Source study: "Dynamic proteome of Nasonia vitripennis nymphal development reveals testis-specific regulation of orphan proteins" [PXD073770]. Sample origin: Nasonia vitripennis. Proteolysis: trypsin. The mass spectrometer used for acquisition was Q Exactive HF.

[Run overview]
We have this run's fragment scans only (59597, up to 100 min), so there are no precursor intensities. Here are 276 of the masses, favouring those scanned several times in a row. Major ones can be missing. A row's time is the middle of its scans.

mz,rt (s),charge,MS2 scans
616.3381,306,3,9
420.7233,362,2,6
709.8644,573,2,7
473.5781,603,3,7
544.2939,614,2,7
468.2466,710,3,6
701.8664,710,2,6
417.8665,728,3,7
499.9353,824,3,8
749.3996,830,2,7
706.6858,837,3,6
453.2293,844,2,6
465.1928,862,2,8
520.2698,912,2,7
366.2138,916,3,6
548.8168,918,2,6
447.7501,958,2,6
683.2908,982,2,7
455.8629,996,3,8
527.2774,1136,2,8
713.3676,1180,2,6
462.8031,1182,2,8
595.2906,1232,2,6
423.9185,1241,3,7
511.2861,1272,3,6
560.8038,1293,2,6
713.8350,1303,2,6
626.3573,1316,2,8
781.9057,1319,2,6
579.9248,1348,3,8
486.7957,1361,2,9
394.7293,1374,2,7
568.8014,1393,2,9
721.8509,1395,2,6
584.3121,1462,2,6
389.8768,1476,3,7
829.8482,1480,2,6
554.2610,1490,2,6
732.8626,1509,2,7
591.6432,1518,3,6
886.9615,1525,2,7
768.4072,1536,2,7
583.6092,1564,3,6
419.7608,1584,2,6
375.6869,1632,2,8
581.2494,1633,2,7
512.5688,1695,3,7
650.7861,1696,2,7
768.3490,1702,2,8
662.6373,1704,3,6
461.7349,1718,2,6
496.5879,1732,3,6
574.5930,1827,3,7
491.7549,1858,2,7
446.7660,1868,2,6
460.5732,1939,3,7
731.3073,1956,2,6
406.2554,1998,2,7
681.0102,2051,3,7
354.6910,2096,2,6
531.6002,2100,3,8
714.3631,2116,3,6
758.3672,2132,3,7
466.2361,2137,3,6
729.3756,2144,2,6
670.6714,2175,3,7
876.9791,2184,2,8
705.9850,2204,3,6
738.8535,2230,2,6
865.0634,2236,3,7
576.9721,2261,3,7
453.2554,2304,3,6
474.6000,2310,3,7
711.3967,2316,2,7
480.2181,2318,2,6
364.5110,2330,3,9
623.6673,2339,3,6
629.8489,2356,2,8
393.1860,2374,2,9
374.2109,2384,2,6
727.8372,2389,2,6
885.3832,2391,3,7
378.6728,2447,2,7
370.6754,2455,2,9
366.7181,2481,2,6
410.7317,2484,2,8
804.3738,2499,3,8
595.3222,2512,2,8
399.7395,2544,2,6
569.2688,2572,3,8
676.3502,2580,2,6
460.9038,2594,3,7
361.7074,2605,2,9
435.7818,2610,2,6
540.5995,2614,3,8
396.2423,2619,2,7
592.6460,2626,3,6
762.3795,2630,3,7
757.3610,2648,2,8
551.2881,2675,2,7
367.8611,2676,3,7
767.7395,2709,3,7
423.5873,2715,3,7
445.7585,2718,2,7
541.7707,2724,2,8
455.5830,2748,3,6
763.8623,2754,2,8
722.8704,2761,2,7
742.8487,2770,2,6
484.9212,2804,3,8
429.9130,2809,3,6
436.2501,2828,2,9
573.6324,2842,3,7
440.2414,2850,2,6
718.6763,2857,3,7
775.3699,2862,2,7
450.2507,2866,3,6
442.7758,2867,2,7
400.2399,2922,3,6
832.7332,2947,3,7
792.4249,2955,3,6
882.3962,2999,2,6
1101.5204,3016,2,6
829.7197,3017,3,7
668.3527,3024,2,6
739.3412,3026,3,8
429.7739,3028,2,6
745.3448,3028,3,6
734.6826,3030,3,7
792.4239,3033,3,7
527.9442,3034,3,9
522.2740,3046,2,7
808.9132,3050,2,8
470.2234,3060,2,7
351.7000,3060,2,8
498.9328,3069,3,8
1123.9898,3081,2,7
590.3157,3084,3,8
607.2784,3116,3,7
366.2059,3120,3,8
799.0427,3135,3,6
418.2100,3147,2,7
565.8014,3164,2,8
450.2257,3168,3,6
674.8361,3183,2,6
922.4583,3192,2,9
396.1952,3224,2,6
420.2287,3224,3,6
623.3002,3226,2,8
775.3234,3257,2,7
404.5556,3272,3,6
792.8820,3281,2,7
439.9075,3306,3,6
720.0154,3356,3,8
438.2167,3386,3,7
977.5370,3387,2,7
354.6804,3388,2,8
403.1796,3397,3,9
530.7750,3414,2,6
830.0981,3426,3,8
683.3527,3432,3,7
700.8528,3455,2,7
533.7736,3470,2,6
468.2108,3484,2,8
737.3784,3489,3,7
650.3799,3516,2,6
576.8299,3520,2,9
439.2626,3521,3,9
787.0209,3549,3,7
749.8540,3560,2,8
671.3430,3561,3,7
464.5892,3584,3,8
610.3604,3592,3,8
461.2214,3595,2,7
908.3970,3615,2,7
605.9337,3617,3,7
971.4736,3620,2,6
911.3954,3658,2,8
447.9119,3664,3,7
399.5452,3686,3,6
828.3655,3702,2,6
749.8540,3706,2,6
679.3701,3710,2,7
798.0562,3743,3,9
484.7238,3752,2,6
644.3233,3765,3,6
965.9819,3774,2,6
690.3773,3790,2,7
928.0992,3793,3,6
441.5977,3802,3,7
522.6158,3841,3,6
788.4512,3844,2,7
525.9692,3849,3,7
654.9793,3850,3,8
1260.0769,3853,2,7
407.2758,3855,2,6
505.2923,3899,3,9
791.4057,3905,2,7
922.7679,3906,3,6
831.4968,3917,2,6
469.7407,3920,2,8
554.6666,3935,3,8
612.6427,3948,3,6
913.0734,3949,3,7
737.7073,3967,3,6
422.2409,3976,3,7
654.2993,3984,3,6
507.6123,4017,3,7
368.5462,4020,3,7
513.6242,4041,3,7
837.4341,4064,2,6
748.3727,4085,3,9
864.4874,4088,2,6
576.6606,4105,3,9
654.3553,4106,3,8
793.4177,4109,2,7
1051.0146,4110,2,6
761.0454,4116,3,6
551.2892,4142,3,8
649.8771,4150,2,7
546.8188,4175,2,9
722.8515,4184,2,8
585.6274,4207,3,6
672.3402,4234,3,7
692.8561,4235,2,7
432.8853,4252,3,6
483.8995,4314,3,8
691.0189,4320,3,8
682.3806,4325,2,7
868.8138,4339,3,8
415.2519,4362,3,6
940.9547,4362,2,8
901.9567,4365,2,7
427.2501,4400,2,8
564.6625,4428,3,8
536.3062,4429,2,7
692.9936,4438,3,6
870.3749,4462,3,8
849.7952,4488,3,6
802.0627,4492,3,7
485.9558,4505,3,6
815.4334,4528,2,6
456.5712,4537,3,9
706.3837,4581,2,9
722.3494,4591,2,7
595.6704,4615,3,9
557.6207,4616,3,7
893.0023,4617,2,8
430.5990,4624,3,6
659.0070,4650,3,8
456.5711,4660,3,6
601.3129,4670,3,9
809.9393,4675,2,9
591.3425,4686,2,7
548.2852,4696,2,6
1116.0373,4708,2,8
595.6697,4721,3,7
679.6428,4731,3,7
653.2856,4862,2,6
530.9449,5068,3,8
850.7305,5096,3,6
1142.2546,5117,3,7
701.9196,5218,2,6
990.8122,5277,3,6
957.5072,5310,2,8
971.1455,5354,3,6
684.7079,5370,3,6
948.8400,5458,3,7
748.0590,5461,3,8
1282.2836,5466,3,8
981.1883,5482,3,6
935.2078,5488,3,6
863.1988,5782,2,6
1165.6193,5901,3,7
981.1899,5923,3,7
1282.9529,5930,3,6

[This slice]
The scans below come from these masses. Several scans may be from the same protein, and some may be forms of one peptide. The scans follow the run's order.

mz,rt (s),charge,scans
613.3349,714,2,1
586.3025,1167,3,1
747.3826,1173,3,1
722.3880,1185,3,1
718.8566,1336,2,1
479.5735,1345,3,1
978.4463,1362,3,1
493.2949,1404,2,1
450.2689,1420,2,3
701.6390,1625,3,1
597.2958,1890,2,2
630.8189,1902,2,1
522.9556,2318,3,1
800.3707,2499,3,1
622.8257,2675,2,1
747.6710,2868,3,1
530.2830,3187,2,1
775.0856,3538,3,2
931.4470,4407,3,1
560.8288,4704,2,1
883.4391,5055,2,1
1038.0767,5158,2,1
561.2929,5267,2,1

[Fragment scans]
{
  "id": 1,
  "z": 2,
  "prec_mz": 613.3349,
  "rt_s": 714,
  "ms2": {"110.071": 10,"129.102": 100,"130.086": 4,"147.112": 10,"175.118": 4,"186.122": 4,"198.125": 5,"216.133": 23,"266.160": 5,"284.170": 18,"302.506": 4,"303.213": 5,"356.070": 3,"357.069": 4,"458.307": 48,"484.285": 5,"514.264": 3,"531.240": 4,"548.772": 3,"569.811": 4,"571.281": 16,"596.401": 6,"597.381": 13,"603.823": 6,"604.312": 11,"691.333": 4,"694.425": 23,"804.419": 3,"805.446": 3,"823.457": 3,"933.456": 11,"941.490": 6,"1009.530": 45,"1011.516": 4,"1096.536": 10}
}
Identified fragments: H immonium (110.071) | y1-H2O (129.102) | y1-NH3 (130.086) | y1 (147.112) | KG internal (186.122) | b2-H2O (198.125) | b2 (216.133) | y2-H2O (266.160) | y2 (284.170) | y4 (484.285) | b5 (531.240) | precursor-H2O^2+ (603.823) | precursor-NH3^2+ (604.312) | y6 (694.425) | y7-H2O (805.446) | y7 (823.457) | b9 (941.490) | y9 (1009.530)
ID: SKGEEPITVHK via the M+1 peak (99%)
Source protein: Coronin (A0A7M7LRS6)

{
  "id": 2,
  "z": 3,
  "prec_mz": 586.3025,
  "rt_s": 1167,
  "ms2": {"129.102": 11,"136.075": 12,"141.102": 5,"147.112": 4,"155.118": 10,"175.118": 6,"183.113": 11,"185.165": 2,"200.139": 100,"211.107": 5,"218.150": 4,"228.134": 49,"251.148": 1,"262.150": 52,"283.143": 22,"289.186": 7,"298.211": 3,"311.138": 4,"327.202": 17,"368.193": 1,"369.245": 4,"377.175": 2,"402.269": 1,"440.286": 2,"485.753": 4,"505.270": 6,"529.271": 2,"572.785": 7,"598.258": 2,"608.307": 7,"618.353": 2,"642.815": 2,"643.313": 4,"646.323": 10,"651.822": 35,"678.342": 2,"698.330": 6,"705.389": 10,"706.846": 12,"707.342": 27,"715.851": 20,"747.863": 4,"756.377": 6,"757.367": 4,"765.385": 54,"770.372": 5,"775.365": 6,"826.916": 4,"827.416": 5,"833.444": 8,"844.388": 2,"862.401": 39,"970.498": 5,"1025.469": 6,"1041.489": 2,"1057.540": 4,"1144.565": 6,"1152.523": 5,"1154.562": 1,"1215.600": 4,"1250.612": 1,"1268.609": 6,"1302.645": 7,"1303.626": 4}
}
Identified fragments: y1 (175.118) | a2 (200.139) | b2-NH3 (211.107) | b2 (228.134) | y2 (262.150) | b3 (327.202) | y3 (377.175) | y8^2+ (485.753) | y4 (505.270) | y9^2+ (529.271) | y10^2+ (572.785) | y11^2+ (608.307) | y5 (618.353) | y12-H2O^2+ (642.815) | y12-NH3^2+ (643.313) | y12^2+ (651.822) | y6 (705.389) | y13-H2O^2+ (706.846) | y13-NH3^2+ (707.342) | y13^2+ (715.851) | y14-H2O^2+ (756.377) | y14^2+ (765.385) | b8-NH3 (770.372) | y7 (833.444) | y8 (970.498) | y9 (1057.540) | y10 (1144.565) | y11 (1215.600) | y12 (1302.645)
ID: NIVQSASSHQSIKDSR (99%)
Source protein: Coronin (A0A7M7LRS6)

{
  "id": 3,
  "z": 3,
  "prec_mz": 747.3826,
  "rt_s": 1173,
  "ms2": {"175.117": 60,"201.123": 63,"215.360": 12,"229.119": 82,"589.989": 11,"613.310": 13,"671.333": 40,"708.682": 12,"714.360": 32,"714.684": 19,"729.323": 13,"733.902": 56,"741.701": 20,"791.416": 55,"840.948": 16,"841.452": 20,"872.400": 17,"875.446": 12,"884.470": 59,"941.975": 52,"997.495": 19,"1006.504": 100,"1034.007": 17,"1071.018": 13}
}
Identified fragments: nothing assigned
ID: not identified

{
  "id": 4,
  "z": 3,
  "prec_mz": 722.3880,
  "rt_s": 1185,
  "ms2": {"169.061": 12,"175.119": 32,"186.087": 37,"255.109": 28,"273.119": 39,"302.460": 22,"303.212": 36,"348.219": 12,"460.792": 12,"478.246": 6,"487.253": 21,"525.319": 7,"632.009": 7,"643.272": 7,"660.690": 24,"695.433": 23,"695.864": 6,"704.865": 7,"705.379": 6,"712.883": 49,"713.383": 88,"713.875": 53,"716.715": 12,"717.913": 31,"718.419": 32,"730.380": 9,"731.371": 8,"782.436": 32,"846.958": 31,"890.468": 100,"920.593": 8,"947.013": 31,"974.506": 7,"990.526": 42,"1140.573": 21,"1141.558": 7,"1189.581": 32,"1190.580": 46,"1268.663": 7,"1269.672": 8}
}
Identified fragments: b2-NH3 (169.061) | y1 (175.119) | b2 (186.087) | b3-H2O (255.109) | b3 (273.119) | y6^2+ (348.219) | y8^2+ (460.792) | y9^2+ (525.319) | y18^3+ (660.690) | y6 (695.433) | precursor-NH3^3+ (716.715) | y13^2+ (717.913) | y13^2+ isotope (718.419) | y14^2+ (782.436) | y15^2+ (846.958) | y16^2+ (890.468) | y17^2+ (947.013) | y18^2+ (990.526)
ID: ANSLSEEGAKEEPKPVARPR (90%)
Source protein: Coronin (A0A7M7LRS6)

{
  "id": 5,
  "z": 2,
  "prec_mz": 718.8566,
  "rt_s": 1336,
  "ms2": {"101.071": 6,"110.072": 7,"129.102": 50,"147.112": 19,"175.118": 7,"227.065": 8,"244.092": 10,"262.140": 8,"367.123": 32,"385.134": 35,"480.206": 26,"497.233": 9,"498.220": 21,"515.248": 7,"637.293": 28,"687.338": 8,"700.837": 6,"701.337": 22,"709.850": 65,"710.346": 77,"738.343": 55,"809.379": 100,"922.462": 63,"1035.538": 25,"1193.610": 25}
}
Identified fragments: a1 (101.071) | y1-H2O (129.102) | y1 (147.112) | b2-NH3 (227.065) | b2 (244.092) | y2 (262.140) | b4-NH3 (385.134) | b5-H2O (497.233) | b5-NH3 (498.220) | b5 (515.248) | y5 (637.293) | precursor-H2O^2+ (709.850) | precursor-NH3^2+ (710.346) | y6 (738.343) | y7 (809.379) | y8 (922.462) | y9 (1035.538) | y11 (1193.610)
ID: QDGTLLATSC(+57.02)KDK (99%)
Source protein: Coronin (A0A7M7LRS6)

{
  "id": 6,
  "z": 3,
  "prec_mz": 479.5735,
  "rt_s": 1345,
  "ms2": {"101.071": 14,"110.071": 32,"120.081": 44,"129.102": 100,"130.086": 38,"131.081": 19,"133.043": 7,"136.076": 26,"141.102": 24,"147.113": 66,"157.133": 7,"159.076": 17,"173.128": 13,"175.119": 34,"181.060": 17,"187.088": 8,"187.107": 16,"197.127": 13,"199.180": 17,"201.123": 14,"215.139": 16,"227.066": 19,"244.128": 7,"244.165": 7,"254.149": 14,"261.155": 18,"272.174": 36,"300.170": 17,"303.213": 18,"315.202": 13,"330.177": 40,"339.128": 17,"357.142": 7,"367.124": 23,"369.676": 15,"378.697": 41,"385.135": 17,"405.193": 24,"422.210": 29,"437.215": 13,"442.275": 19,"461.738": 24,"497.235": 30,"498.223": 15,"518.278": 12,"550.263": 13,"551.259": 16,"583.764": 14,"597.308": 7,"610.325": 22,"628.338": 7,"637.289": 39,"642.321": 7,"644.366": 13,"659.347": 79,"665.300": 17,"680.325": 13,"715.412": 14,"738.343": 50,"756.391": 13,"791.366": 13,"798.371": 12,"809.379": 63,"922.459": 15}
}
The same neutral mass as scan 5, at another charge and at about the same time. Shared peaks include scan 5's y1, y5, y6, y7 and y8.
Identified fragments: a1 (101.071) | y1-H2O (129.102) | y1-NH3 (130.086) | C(cam) immonium (133.043) | y1 (147.113) | y3-NH3^2+ (187.107) | b2-NH3 (227.066) | y2-H2O (244.128) | y6^2+ (369.676) | b4-NH3 (385.135) | y7^2+ (405.193) | y8^2+ (461.738) | b5-H2O (497.235) | b5-NH3 (498.223) | y9^2+ (518.278) | y4 (550.263) | y11^2+ (597.308) | b6-H2O (610.325) | y5 (637.289) | y6 (738.343) | y7-H2O (791.366) | y7 (809.379) | y8 (922.459)
ID: QDGTLLATSC(+57.02)KDK (99%)
Source protein: Coronin (A0A7M7LRS6)

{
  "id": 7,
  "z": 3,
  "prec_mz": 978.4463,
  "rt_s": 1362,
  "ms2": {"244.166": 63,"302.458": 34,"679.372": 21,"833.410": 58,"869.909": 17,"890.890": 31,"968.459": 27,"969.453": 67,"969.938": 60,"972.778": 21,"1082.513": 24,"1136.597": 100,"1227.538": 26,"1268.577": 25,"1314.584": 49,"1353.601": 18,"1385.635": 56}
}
Identified fragments: y2 (244.166) | y6 (679.372) | b17^2+ (890.890) | y10 (1082.513) | y12 (1268.577)
ID: TKDSEAAKSDSSSIEEDANSSDSGYKPK (60%)
Source protein: Coronin (A0A7M7LRS6), if the peptide is right

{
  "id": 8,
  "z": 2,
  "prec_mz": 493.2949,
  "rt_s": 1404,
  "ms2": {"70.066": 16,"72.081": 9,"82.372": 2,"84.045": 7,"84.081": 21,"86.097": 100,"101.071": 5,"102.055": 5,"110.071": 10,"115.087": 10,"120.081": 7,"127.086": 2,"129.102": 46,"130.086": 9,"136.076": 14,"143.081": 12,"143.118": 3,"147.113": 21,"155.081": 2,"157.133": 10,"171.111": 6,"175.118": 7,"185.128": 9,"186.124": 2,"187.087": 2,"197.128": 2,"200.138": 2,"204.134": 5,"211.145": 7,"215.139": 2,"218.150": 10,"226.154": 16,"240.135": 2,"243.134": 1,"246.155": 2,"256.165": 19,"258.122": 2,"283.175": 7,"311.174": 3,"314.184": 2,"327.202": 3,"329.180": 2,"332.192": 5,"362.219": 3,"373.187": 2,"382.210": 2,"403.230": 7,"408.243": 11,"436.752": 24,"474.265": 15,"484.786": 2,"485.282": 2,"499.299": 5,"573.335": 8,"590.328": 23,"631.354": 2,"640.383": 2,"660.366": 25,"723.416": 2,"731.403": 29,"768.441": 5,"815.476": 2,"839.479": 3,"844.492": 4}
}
Identified fragments: P immonium (70.066) | Q-NH3 immonium (84.045) | K-NH3 immonium (84.081) | L/I immonium (86.097) | Q immonium (101.071) | F immonium (120.081) | GP-CO internal (127.086) | y1-H2O (129.102) | y1-NH3 (130.086) | a2 (143.118) | y1 (147.113) | GP internal (155.081) | b2 (171.111) | y2-H2O (200.138) | y2 (218.150) | PK internal (226.154) | GPK internal (283.175) | y3-NH3 (329.180) | PFQ internal (373.187) | y7^2+ (408.243) | y8^2+ (436.752) | precursor-NH3^2+ (484.786) | y5 (590.328) | b6 (640.383) | b7 (768.441) | y7 (815.476) | b8 (839.479)
ID: LGPKPFQAK (99%)
Source protein: Coronin (A0A7M7LRS6)
Probably mixed in: AAIASVAAQGK (2+), giving b2 (143.081) | y2 (204.134) | b3 (256.165) | b4 (327.202) | y3 (332.192) | y4 (403.230) | y5 (474.265) | y6 (573.335) | y7 (660.366) | y8 (731.403) | y9 (844.492)

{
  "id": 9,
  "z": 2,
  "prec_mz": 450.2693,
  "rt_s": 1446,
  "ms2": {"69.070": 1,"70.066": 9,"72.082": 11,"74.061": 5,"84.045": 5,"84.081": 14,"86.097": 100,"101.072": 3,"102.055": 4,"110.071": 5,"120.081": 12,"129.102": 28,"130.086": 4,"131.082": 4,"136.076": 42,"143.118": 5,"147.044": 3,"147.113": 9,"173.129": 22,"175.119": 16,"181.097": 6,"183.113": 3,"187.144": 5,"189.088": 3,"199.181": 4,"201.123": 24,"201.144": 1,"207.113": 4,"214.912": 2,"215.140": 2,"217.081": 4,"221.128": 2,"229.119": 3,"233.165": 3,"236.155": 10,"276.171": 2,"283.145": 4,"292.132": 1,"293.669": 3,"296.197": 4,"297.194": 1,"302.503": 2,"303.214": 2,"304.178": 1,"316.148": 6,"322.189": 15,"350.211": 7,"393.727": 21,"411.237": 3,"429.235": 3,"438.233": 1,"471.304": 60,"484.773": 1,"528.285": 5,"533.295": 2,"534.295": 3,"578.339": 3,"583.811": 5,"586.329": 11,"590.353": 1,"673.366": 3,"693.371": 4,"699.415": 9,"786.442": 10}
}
Identified fragments: P immonium (70.066) | K-NH3 immonium (84.081) | L/I immonium (86.097) | a2 (173.129) | y1 (175.119) | b2-H2O (183.113) | b2 (201.123) | LD internal (229.119) | y4^2+ (236.155) | y5^2+ (293.669) | b3-H2O (296.197) | PAK internal (297.194) | y2 (303.214) | SLD internal (316.148) | y6^2+ (350.211) | y7^2+ (393.727) | b4 (429.235) | y4 (471.304) | y5 (586.329) | y6 (699.415) | y7 (786.442)
ID: ISLDPAKR (99%)
Source protein: Coronin (A0A7M7LRS6)

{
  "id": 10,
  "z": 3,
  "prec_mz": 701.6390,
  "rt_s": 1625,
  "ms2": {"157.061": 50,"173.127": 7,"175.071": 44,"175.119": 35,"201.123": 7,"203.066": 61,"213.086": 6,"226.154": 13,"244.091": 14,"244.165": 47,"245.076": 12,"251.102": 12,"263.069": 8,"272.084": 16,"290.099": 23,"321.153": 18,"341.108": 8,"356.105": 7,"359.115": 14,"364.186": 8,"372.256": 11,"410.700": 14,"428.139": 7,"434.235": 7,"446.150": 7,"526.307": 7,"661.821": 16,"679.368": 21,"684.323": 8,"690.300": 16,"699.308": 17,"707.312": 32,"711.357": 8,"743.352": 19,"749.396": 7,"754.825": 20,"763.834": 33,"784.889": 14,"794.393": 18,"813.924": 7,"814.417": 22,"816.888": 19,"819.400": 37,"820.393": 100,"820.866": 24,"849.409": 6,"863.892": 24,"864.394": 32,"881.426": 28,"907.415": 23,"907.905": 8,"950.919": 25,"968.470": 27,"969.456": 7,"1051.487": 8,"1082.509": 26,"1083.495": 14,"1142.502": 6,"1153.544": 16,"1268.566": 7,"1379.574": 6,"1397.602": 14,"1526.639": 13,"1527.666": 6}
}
Identified fragments: SI-CO internal (173.127) | a2 (175.071) | SI internal (201.123) | b2 (203.066) | y2-H2O (226.154) | y2 (244.165) | ED internal (245.076) | b3-H2O (272.084) | b3 (290.099) | b4-H2O (359.115) | y3 (372.256) | b5-H2O (446.150) | y6 (679.368) | y13-H2O^2+ (690.300) | y13^2+ (699.308) | y14-H2O^2+ (754.825) | y14^2+ (763.834) | y7 (794.393) | y16^2+ (863.892) | y8-NH3 (864.394) | y8 (881.426) | y17^2+ (907.415) | y18^2+ (950.919) | y9 (968.470) | y10 (1082.509) | y11 (1153.544) | y12 (1268.566) | y13 (1397.602) | y14 (1526.639)
ID: SDSSSIEEDANSSDSGYKPK (99%)
Source protein: Coronin (A0A7M7LRS6)

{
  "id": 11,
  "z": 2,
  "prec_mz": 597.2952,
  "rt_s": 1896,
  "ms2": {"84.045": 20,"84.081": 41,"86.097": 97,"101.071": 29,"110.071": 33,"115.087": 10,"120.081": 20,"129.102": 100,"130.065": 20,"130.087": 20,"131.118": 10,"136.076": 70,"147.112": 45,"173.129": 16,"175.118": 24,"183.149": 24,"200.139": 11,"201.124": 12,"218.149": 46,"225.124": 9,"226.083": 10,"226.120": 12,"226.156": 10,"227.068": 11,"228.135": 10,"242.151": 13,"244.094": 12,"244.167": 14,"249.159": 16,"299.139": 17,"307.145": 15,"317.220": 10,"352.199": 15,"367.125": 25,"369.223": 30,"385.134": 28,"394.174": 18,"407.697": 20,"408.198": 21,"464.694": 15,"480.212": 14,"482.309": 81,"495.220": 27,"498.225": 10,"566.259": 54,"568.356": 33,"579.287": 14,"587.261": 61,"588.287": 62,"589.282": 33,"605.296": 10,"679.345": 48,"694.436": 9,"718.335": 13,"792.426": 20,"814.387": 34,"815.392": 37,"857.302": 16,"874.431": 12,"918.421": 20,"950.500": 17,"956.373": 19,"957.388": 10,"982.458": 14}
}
Against scan 5, the neutral mass is about 243.12 Da lighter. Recurring here: that scan's b2 and y1. Moved by the same mass: that scan's y5 to 394.174 (y3 here), y6 to 495.220 (y4 here), y7 to 566.259 (y5 here), y8 to 679.345 (y6 here), y9 to 792.426 (y7 here).
Identified fragments: Q-NH3 immonium (84.045) | K-NH3 immonium (84.081) | L/I immonium (86.097) | a1 (101.071) | y1-H2O (129.102) | y1-NH3 (130.087) | y1 (147.112) | b2-H2O (226.083) | b2-NH3 (227.068) | b2 (244.094) | y2 (307.145) | b4-NH3 (385.134) | y3 (394.174) | y4 (495.220) | b5-NH3 (498.225) | y5 (566.259) | precursor-H2O^2+ (588.287) | y6 (679.345) | y7 (792.426) | y9 (950.500)
ID: QDGTLLATSC(+57.02)K (99%)
Source protein: Coronin (A0A7M7LRS6)

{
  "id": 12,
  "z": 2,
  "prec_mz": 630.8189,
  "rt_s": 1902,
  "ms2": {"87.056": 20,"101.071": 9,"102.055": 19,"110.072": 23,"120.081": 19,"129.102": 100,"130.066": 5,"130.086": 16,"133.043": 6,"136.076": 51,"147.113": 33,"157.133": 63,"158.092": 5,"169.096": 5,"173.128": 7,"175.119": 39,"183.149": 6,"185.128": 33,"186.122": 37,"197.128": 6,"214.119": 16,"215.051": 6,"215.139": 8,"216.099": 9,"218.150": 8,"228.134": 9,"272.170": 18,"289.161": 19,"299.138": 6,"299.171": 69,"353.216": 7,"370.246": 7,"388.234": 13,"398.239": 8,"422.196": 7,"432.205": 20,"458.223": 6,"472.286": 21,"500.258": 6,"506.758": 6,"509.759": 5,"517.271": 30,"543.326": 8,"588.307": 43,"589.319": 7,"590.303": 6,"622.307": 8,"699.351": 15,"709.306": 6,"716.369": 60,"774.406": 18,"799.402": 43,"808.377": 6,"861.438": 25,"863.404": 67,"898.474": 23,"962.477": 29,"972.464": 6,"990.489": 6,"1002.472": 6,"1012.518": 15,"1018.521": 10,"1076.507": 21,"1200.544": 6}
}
Identified fragments: N immonium (87.056) | Q immonium (101.071) | E immonium (102.055) | a2 (157.133) | y1-NH3 (158.092) | y1 (175.119) | b2 (185.128) | NV-CO internal (186.122) | NV internal (214.119) | LN internal (228.134) | y2 (289.161) | b3 (299.171) | a4 (370.246) | y3 (388.234) | b4 (398.239) | y7^2+ (432.205) | y4 (517.271) | y5 (588.307) | precursor-NH3^2+ (622.307) | y6-NH3 (699.351) | y6 (716.369) | y7-CH4SO (799.402) | y7 (863.404) | y8-CH4SO (898.474) | y8 (962.477) | b9 (972.464) | y9-CH4SO (1012.518) | y9 (1076.507)
ID: ALNVM(+15.99)QAEVNR (90%)
Source protein: Coronin (A0A7M7LRS6)

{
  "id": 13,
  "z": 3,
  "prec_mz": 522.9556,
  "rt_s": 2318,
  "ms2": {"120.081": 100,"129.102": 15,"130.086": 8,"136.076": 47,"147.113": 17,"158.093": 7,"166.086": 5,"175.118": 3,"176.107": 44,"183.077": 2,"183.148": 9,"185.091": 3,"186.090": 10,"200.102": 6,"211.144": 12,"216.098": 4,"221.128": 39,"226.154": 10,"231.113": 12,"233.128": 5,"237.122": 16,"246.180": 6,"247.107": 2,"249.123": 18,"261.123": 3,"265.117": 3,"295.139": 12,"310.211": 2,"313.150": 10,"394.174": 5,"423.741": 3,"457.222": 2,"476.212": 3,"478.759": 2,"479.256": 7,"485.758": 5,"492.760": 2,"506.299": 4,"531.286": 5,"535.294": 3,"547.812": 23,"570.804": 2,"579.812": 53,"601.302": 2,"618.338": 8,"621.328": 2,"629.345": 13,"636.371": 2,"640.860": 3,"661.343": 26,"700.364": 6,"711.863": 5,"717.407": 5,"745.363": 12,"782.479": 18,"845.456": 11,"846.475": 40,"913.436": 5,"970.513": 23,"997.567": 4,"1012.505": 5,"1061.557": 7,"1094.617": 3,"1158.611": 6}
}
Identified fragments: a2 (158.093) | y1 (175.118) | b2 (186.090) | b5-H2O (479.256) | y8^2+ (485.758) | y9^2+ (535.294) | y13-H2O^2+ (717.407) | y6 (745.363) | y8 (970.513)
ID: NATPIVPKPEAC(+57.02)IR via the M+1 peak (50%)
Source protein: Coronin (A0A7M7LRS6), if the peptide is right

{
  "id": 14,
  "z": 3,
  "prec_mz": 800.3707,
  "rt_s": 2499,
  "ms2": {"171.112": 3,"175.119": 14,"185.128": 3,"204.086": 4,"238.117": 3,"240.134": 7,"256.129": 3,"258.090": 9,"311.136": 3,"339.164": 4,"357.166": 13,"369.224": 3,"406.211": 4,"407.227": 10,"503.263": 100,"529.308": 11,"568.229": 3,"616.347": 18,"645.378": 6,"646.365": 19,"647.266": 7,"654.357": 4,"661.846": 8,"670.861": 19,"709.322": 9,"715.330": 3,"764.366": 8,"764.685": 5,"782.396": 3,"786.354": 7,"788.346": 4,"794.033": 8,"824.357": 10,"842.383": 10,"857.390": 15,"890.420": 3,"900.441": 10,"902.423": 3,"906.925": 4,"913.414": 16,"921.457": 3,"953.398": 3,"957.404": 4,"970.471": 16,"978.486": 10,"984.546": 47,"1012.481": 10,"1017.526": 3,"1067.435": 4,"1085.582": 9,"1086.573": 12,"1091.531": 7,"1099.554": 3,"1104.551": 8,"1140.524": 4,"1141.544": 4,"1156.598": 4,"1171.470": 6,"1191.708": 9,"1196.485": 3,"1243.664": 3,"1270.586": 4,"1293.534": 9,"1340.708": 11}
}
Identified fragments: y1 (175.119) | b5 (645.378) | y11^2+ (647.266) | y6 (709.322) | precursor-NH3^3+ (794.033) | y7 (824.357) | y8 (953.398) | b8 (1017.526) | y9 (1067.435) | b9-H2O (1086.573) | b9 (1104.551) | y10 (1196.485) | y11 (1293.534)
ID: RLFEVKDESPENEDSGNFER via the M+2 peak (90%)
Source protein: Coronin (A0A7M7LRS6)

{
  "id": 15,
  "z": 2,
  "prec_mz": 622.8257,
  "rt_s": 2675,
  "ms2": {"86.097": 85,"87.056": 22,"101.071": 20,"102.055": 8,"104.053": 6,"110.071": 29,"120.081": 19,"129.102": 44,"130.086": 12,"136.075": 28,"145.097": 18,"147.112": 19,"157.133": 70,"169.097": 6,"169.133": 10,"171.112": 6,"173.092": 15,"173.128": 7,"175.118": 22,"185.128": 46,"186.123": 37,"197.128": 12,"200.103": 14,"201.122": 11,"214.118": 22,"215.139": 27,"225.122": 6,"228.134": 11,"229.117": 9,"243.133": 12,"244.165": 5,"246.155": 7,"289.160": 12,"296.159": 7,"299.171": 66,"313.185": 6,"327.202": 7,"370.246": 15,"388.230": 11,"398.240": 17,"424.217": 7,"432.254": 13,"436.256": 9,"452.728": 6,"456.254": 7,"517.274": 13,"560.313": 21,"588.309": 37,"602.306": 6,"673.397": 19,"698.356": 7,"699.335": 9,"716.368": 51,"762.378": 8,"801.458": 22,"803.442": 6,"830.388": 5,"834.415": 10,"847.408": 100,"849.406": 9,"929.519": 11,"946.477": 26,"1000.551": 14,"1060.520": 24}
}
Relative to scan 12, the neutral mass is about 15.99 Da lighter. Shared peaks include scan 12's b3, b4, y1, y2, y3, y4, y5 and y6. Moved by the same mass: that scan's y7 to 847.408, y8 to 946.477, y9 to 1060.520.
Identified fragments: L/I immonium (86.097) | N immonium (87.056) | Q immonium (101.071) | E immonium (102.055) | M immonium (104.053) | a2 (157.133) | y1 (175.118) | b2 (185.128) | NV-CO internal (186.123) | QA internal (200.103) | EV-CO internal (201.122) | NV internal (214.118) | LN internal (228.134) | EV internal (229.117) | y2 (289.160) | b3 (299.171) | LNV internal (327.202) | a4 (370.246) | y3 (388.230) | b4 (398.240) | y4 (517.274) | y5 (588.309) | y6-H2O (698.356) | y6-NH3 (699.335) | y6 (716.368) | y7-NH3 (830.388) | y7 (847.408) | y8 (946.477) | y9 (1060.520)
ID: ALNVMQAEVNR (99%)
Source protein: Coronin (A0A7M7LRS6)
Probably mixed in: ELAQQIQSVAR (2+), giving b2 (243.133) | y2 (246.155) | y4 (432.254) | y5 (560.313) | y6 (673.397) | y7 (801.458) | y8 (929.519) | y9 (1000.551)

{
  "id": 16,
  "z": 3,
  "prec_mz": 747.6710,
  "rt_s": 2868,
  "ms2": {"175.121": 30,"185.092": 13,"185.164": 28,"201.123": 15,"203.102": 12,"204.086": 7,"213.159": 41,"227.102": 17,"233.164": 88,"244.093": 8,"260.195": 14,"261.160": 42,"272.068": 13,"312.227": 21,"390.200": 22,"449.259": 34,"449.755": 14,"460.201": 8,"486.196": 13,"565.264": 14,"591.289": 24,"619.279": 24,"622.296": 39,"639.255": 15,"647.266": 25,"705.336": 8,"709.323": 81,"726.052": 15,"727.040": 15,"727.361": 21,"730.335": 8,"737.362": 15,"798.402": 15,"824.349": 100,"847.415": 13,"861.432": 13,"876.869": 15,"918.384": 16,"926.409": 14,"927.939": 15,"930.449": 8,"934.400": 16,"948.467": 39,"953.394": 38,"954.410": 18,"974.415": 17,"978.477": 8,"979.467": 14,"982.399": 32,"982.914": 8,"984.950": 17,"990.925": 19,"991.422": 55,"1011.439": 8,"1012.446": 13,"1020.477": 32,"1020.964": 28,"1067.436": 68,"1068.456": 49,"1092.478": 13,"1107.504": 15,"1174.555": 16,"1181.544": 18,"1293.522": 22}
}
Identified fragments: y1 (175.121) | SP internal (185.092) | PE internal (227.102) | a2 (233.164) | EN internal (244.093) | b2 (261.160) | b3 (390.200) | KDES internal (460.201) | y4 (565.264) | y5 (622.296) | y11^2+ (647.266) | y6 (709.323) | y7 (824.349) | b7 (861.432) | y15^2+ (876.869) | y16^2+ (926.409) | b8-H2O (930.449) | b8 (948.467) | y8 (953.394) | y17-NH3^2+ (982.399) | y17^2+ (990.925) | y9 (1067.436) | b10 (1174.555) | y11 (1293.522)
ID: LFEVKDESPENEDSGNFER (99%)
Source protein: Coronin (A0A7M7LRS6)

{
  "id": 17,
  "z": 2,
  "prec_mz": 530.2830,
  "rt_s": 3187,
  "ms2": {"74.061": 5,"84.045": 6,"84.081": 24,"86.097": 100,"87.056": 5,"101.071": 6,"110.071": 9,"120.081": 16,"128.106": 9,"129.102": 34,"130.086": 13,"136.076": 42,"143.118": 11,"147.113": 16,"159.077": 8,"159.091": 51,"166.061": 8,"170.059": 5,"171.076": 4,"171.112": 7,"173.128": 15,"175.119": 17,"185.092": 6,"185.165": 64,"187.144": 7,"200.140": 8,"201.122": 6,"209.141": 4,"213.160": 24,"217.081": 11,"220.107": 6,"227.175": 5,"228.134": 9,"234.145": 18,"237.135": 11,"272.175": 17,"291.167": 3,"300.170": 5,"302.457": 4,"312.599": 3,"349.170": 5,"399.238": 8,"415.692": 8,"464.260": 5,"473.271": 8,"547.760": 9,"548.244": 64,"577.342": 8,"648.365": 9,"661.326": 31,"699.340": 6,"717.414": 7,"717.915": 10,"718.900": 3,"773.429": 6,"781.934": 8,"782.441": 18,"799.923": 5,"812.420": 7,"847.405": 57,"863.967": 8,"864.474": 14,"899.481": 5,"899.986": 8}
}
Identified fragments: L/I immonium (86.097) | N immonium (87.056) | LG-CO internal (143.118) | W immonium (159.091) | LG internal (171.112) | y1 (175.119) | a2 (185.165) | b2 (213.160) | WL-CO internal (272.175) | WL internal (300.170) | b3 (399.238) | y7-NH3^2+ (415.692) | y5 (548.244) | y6 (661.326) | y7 (847.405)
ID: IVWLGNSDR (99%)
Source protein: Coronin (A0A7M7LRS6)

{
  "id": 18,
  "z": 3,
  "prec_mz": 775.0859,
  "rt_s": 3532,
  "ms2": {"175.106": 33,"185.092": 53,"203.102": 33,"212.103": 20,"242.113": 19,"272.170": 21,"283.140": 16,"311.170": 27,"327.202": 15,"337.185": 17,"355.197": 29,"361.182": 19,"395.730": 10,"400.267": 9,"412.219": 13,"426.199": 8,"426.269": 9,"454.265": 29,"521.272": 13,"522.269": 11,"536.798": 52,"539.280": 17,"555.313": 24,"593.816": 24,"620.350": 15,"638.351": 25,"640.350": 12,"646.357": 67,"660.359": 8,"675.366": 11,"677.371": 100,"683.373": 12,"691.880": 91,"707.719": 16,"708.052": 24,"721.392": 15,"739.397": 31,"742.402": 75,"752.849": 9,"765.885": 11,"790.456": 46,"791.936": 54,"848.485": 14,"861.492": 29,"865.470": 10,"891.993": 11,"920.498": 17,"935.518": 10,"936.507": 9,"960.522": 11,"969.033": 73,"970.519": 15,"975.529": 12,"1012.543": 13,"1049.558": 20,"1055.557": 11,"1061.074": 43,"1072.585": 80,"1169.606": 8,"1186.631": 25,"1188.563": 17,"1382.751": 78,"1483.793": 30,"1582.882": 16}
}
Identified fragments: a2 (175.106) | b2-H2O (185.092) | b2 (203.102) | NP internal (212.103) | SPG internal (242.113) | y2 (272.170) | PNA internal (283.140) | PVN internal (311.170) | PGSI internal (355.197) | y7^2+ (395.730) | y3 (400.267) | TPVN internal (412.219) | PSPGS internal (426.199) | PGSIV internal (454.265) | PVNPN internal (522.269) | y10^2+ (536.798) | PSPGSI internal (539.280) | PGSIVT internal (555.313) | y11^2+ (593.816) | y5 (620.350) | y20^3+ (675.366) | y6 (677.371) | y13-NH3^2+ (683.373) | y13^2+ (691.880) | y21^3+ (707.719) | y21^3+ isotope (708.052) | y14^2+ (742.402) | y7 (790.456) | y15^2+ (791.936) | y16^2+ (848.485) | y8 (861.492) | y17^2+ (891.993) | y18^2+ (920.498) | y19-NH3^2+ (960.522) | y19^2+ (969.033) | y9 (975.529) | y20^2+ (1012.543) | y10-NH3 (1055.557) | y21^2+ (1061.074) | y10 (1072.585) | y11-NH3 (1169.606) | y11 (1186.631) | y13 (1382.751) | y14 (1483.793) | y15 (1582.882)
ID: TTPSPGSIVTPVNPNAIGGYKPR (99%)
Source protein: Coronin (A0A7M7LRS6)

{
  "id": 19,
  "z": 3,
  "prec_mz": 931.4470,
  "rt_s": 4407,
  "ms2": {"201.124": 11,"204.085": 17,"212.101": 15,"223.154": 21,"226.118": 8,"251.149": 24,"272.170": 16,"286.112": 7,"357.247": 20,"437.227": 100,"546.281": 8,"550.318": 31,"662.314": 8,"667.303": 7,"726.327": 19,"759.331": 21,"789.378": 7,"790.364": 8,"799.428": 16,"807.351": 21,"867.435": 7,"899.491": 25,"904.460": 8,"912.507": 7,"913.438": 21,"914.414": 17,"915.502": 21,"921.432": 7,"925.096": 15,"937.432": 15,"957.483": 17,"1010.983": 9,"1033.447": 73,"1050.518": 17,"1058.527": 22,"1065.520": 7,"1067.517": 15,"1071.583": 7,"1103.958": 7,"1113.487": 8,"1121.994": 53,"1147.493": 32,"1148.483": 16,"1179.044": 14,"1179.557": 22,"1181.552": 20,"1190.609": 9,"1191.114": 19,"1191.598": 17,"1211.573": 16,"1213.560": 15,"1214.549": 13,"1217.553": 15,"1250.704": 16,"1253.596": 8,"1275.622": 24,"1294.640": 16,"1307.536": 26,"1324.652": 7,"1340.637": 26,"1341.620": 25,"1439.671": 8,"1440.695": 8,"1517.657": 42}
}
Identified fragments: b3 (437.227) | y4 (546.281) | b4 (550.318) | y12^2+ (759.331) | y6 (807.351) | b8 (904.460) | y8 (1033.447) | y19-NH3^2+ (1113.487) | y19^2+ (1121.994) | y9 (1147.493) | b11 (1275.622) | y10 (1307.536) | y12 (1517.657)
ID: LWHIPEAGLEEPLC(+57.02)NPEC(+57.02)TFSHR (90%)
Source protein: Coronin (A0A7M7LRS6)

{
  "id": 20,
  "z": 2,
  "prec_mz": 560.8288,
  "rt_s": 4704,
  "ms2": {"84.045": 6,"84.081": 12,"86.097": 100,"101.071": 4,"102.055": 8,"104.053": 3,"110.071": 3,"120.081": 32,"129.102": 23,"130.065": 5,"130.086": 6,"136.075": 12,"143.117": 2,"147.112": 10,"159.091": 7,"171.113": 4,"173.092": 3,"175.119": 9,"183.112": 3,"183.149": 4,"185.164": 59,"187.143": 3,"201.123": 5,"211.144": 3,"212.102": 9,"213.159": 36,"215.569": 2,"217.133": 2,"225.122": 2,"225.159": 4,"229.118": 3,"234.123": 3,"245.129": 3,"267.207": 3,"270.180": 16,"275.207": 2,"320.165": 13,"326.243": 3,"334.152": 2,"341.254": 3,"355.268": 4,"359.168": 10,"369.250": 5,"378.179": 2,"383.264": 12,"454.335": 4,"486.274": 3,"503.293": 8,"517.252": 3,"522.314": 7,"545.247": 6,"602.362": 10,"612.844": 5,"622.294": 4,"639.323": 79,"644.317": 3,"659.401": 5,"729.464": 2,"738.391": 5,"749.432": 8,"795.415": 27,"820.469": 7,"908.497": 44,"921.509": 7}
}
Identified fragments: L/I immonium (86.097) | F immonium (120.081) | Y immonium (136.075) | LG-CO internal (143.117) | LG internal (171.113) | y1 (175.119) | a2 (185.164) | b2 (213.159) | PF-CO internal (217.133) | PF internal (245.129) | VLG internal (270.180) | y5^2+ (320.165) | b3 (326.243) | a4 (355.268) | VLGV internal (369.250) | y3-NH3 (378.179) | b4 (383.264) | y5-NH3 (622.294) | y5 (639.323) | y6 (738.391) | y7 (795.415) | y8 (908.497)
ID: LVLGVPFYGR (99%)
Source protein: GH18 domain-containing protein (A0A7M7T6H6)

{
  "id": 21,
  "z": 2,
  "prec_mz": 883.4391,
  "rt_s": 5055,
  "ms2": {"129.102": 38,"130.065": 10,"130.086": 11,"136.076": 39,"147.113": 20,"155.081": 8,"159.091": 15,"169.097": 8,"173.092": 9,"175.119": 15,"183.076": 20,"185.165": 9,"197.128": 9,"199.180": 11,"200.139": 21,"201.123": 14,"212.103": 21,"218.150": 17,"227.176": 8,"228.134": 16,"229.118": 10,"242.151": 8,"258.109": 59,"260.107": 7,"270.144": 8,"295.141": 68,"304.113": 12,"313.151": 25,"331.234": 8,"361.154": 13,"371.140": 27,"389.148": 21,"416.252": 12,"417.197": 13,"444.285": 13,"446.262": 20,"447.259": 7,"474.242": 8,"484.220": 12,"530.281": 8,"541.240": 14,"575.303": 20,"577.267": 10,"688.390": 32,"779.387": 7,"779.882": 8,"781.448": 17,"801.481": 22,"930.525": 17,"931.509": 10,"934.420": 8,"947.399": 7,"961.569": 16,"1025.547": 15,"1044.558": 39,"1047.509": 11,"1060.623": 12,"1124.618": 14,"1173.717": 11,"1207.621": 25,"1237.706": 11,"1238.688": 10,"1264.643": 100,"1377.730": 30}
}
Identified fragments: y1-H2O (129.102) | y1-NH3 (130.086) | Y immonium (136.076) | y1 (147.113) | a2 (173.092) | b2-H2O (183.076) | IL-CO internal (199.180) | y2-H2O (200.139) | y2-NH3 (201.123) | y2 (218.150) | IL internal (227.176) | DI internal (229.118) | b3 (258.109) | AGM internal (260.107) | y3 (331.234) | a4 (361.154) | b4-H2O (371.140) | b4 (389.148) | y4 (446.262) | b5-H2O (484.220) | b6-H2O (541.240) | y5 (575.303) | y6 (688.390) | y7 (801.481) | y8 (930.525) | b9-H2O (947.399) | y9 (1044.558) | y10 (1207.621) | y11 (1264.643) | y12 (1377.730)
ID: EAGMLGYNEILEDIAK (99%)
Source protein: GH18 domain-containing protein (A0A7M7T6H6)

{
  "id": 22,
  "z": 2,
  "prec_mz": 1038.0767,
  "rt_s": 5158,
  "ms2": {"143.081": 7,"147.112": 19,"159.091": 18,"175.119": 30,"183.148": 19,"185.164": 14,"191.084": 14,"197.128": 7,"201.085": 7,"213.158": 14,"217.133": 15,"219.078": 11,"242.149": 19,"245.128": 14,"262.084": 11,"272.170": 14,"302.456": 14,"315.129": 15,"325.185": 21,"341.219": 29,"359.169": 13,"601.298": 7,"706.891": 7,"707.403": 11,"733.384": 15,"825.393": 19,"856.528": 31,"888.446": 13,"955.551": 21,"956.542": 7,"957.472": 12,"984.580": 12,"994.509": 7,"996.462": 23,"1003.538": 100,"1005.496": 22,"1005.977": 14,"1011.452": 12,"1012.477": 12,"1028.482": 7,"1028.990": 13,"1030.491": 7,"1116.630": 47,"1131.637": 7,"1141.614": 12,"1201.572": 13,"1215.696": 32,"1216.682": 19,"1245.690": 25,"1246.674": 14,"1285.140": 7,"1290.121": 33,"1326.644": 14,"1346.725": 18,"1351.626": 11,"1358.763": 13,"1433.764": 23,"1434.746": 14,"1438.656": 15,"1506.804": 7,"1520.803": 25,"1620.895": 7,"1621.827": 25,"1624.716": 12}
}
Identified fragments: y1 (175.119) | a2 (185.164) | b2 (213.158) | y2 (272.170) | QVP internal (325.185) | b3 (341.219) | y8 (1003.538) | y9 (1116.630) | y10 (1215.696) | y11 (1346.725) | y12 (1433.764) | y13 (1520.803) | y14 (1621.827)
ID: VLQLTSSMVIPIMYQVPR (99%)
Source protein: Coronin (A0A7M7LRS6)

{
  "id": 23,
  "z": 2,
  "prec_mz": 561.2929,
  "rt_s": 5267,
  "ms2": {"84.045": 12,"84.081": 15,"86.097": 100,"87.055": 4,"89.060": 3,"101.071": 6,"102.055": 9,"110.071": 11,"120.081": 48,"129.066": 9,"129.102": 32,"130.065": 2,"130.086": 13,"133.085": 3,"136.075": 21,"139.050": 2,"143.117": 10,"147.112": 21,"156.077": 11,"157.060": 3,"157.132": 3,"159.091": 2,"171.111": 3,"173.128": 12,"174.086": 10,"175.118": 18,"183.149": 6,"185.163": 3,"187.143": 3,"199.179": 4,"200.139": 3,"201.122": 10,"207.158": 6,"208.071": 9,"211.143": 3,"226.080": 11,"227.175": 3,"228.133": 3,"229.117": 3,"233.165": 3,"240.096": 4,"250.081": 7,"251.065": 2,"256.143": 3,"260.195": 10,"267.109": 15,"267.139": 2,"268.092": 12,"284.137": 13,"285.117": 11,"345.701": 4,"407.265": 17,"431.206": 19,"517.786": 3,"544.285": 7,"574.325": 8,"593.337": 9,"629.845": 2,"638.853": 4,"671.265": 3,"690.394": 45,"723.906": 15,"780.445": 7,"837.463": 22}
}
Identified fragments: nothing assigned
ID: not identified

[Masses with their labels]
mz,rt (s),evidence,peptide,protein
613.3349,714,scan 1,SKGEEPITVHK via the M+1 peak,Coronin (A0A7M7LRS6)
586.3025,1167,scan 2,NIVQSASSHQSIKDSR,Coronin (A0A7M7LRS6)
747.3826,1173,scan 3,unknown,-
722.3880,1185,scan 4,ANSLSEEGAKEEPKPVARPR,Coronin (A0A7M7LRS6)
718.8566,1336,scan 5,QDGTLLATSC(+57.02)KDK,Coronin (A0A7M7LRS6)
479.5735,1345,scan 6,QDGTLLATSC(+57.02)KDK,Coronin (A0A7M7LRS6)
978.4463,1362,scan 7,TKDSEAAKSDSSSIEEDANSSDSGYKPK (uncertain),"Coronin (A0A7M7LRS6), if the peptide is right"
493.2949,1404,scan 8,LGPKPFQAK,Coronin (A0A7M7LRS6)
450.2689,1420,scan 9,ISLDPAKR,Coronin (A0A7M7LRS6)
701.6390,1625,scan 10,SDSSSIEEDANSSDSGYKPK,Coronin (A0A7M7LRS6)
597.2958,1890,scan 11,QDGTLLATSC(+57.02)K,Coronin (A0A7M7LRS6)
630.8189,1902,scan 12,ALNVM(+15.99)QAEVNR,Coronin (A0A7M7LRS6)
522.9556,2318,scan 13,NATPIVPKPEAC(+57.02)IR via the M+1 peak (uncertain),"Coronin (A0A7M7LRS6), if the peptide is right"
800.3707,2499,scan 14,RLFEVKDESPENEDSGNFER via the M+2 peak,Coronin (A0A7M7LRS6)
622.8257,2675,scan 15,ALNVMQAEVNR,Coronin (A0A7M7LRS6)
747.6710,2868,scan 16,LFEVKDESPENEDSGNFER,Coronin (A0A7M7LRS6)
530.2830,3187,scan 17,IVWLGNSDR,Coronin (A0A7M7LRS6)
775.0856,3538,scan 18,TTPSPGSIVTPVNPNAIGGYKPR,Coronin (A0A7M7LRS6)
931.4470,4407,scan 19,LWHIPEAGLEEPLC(+57.02)NPEC(+57.02)TFSHR,Coronin (A0A7M7LRS6)
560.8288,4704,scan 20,LVLGVPFYGR,GH18 domain-containing protein (A0A7M7T6H6)
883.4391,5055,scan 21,EAGMLGYNEILEDIAK,GH18 domain-containing protein (A0A7M7T6H6)
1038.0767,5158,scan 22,VLQLTSSMVIPIMYQVPR,Coronin (A0A7M7LRS6)
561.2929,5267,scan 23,unknown,-

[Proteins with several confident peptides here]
- Scans 1, 2, 4, 5, 6, 8, 9, 10, 11, 12, 14, 15, 16, 17, 18, 19 and 22: 15 peptides of Coronin (A0A7M7LRS6). These scans cover residues 106-128, 181-193, 205-229, 321-349, 386-404, 496-547, 607-626 and 635-654 of its 1223 residues. Scans 7 and 13 may belong here too.
- Scans 20 and 21: 2 peptides of GH18 domain-containing protein (A0A7M7T6H6). These scans cover residues 272-281 and 310-325 of its 410 residues.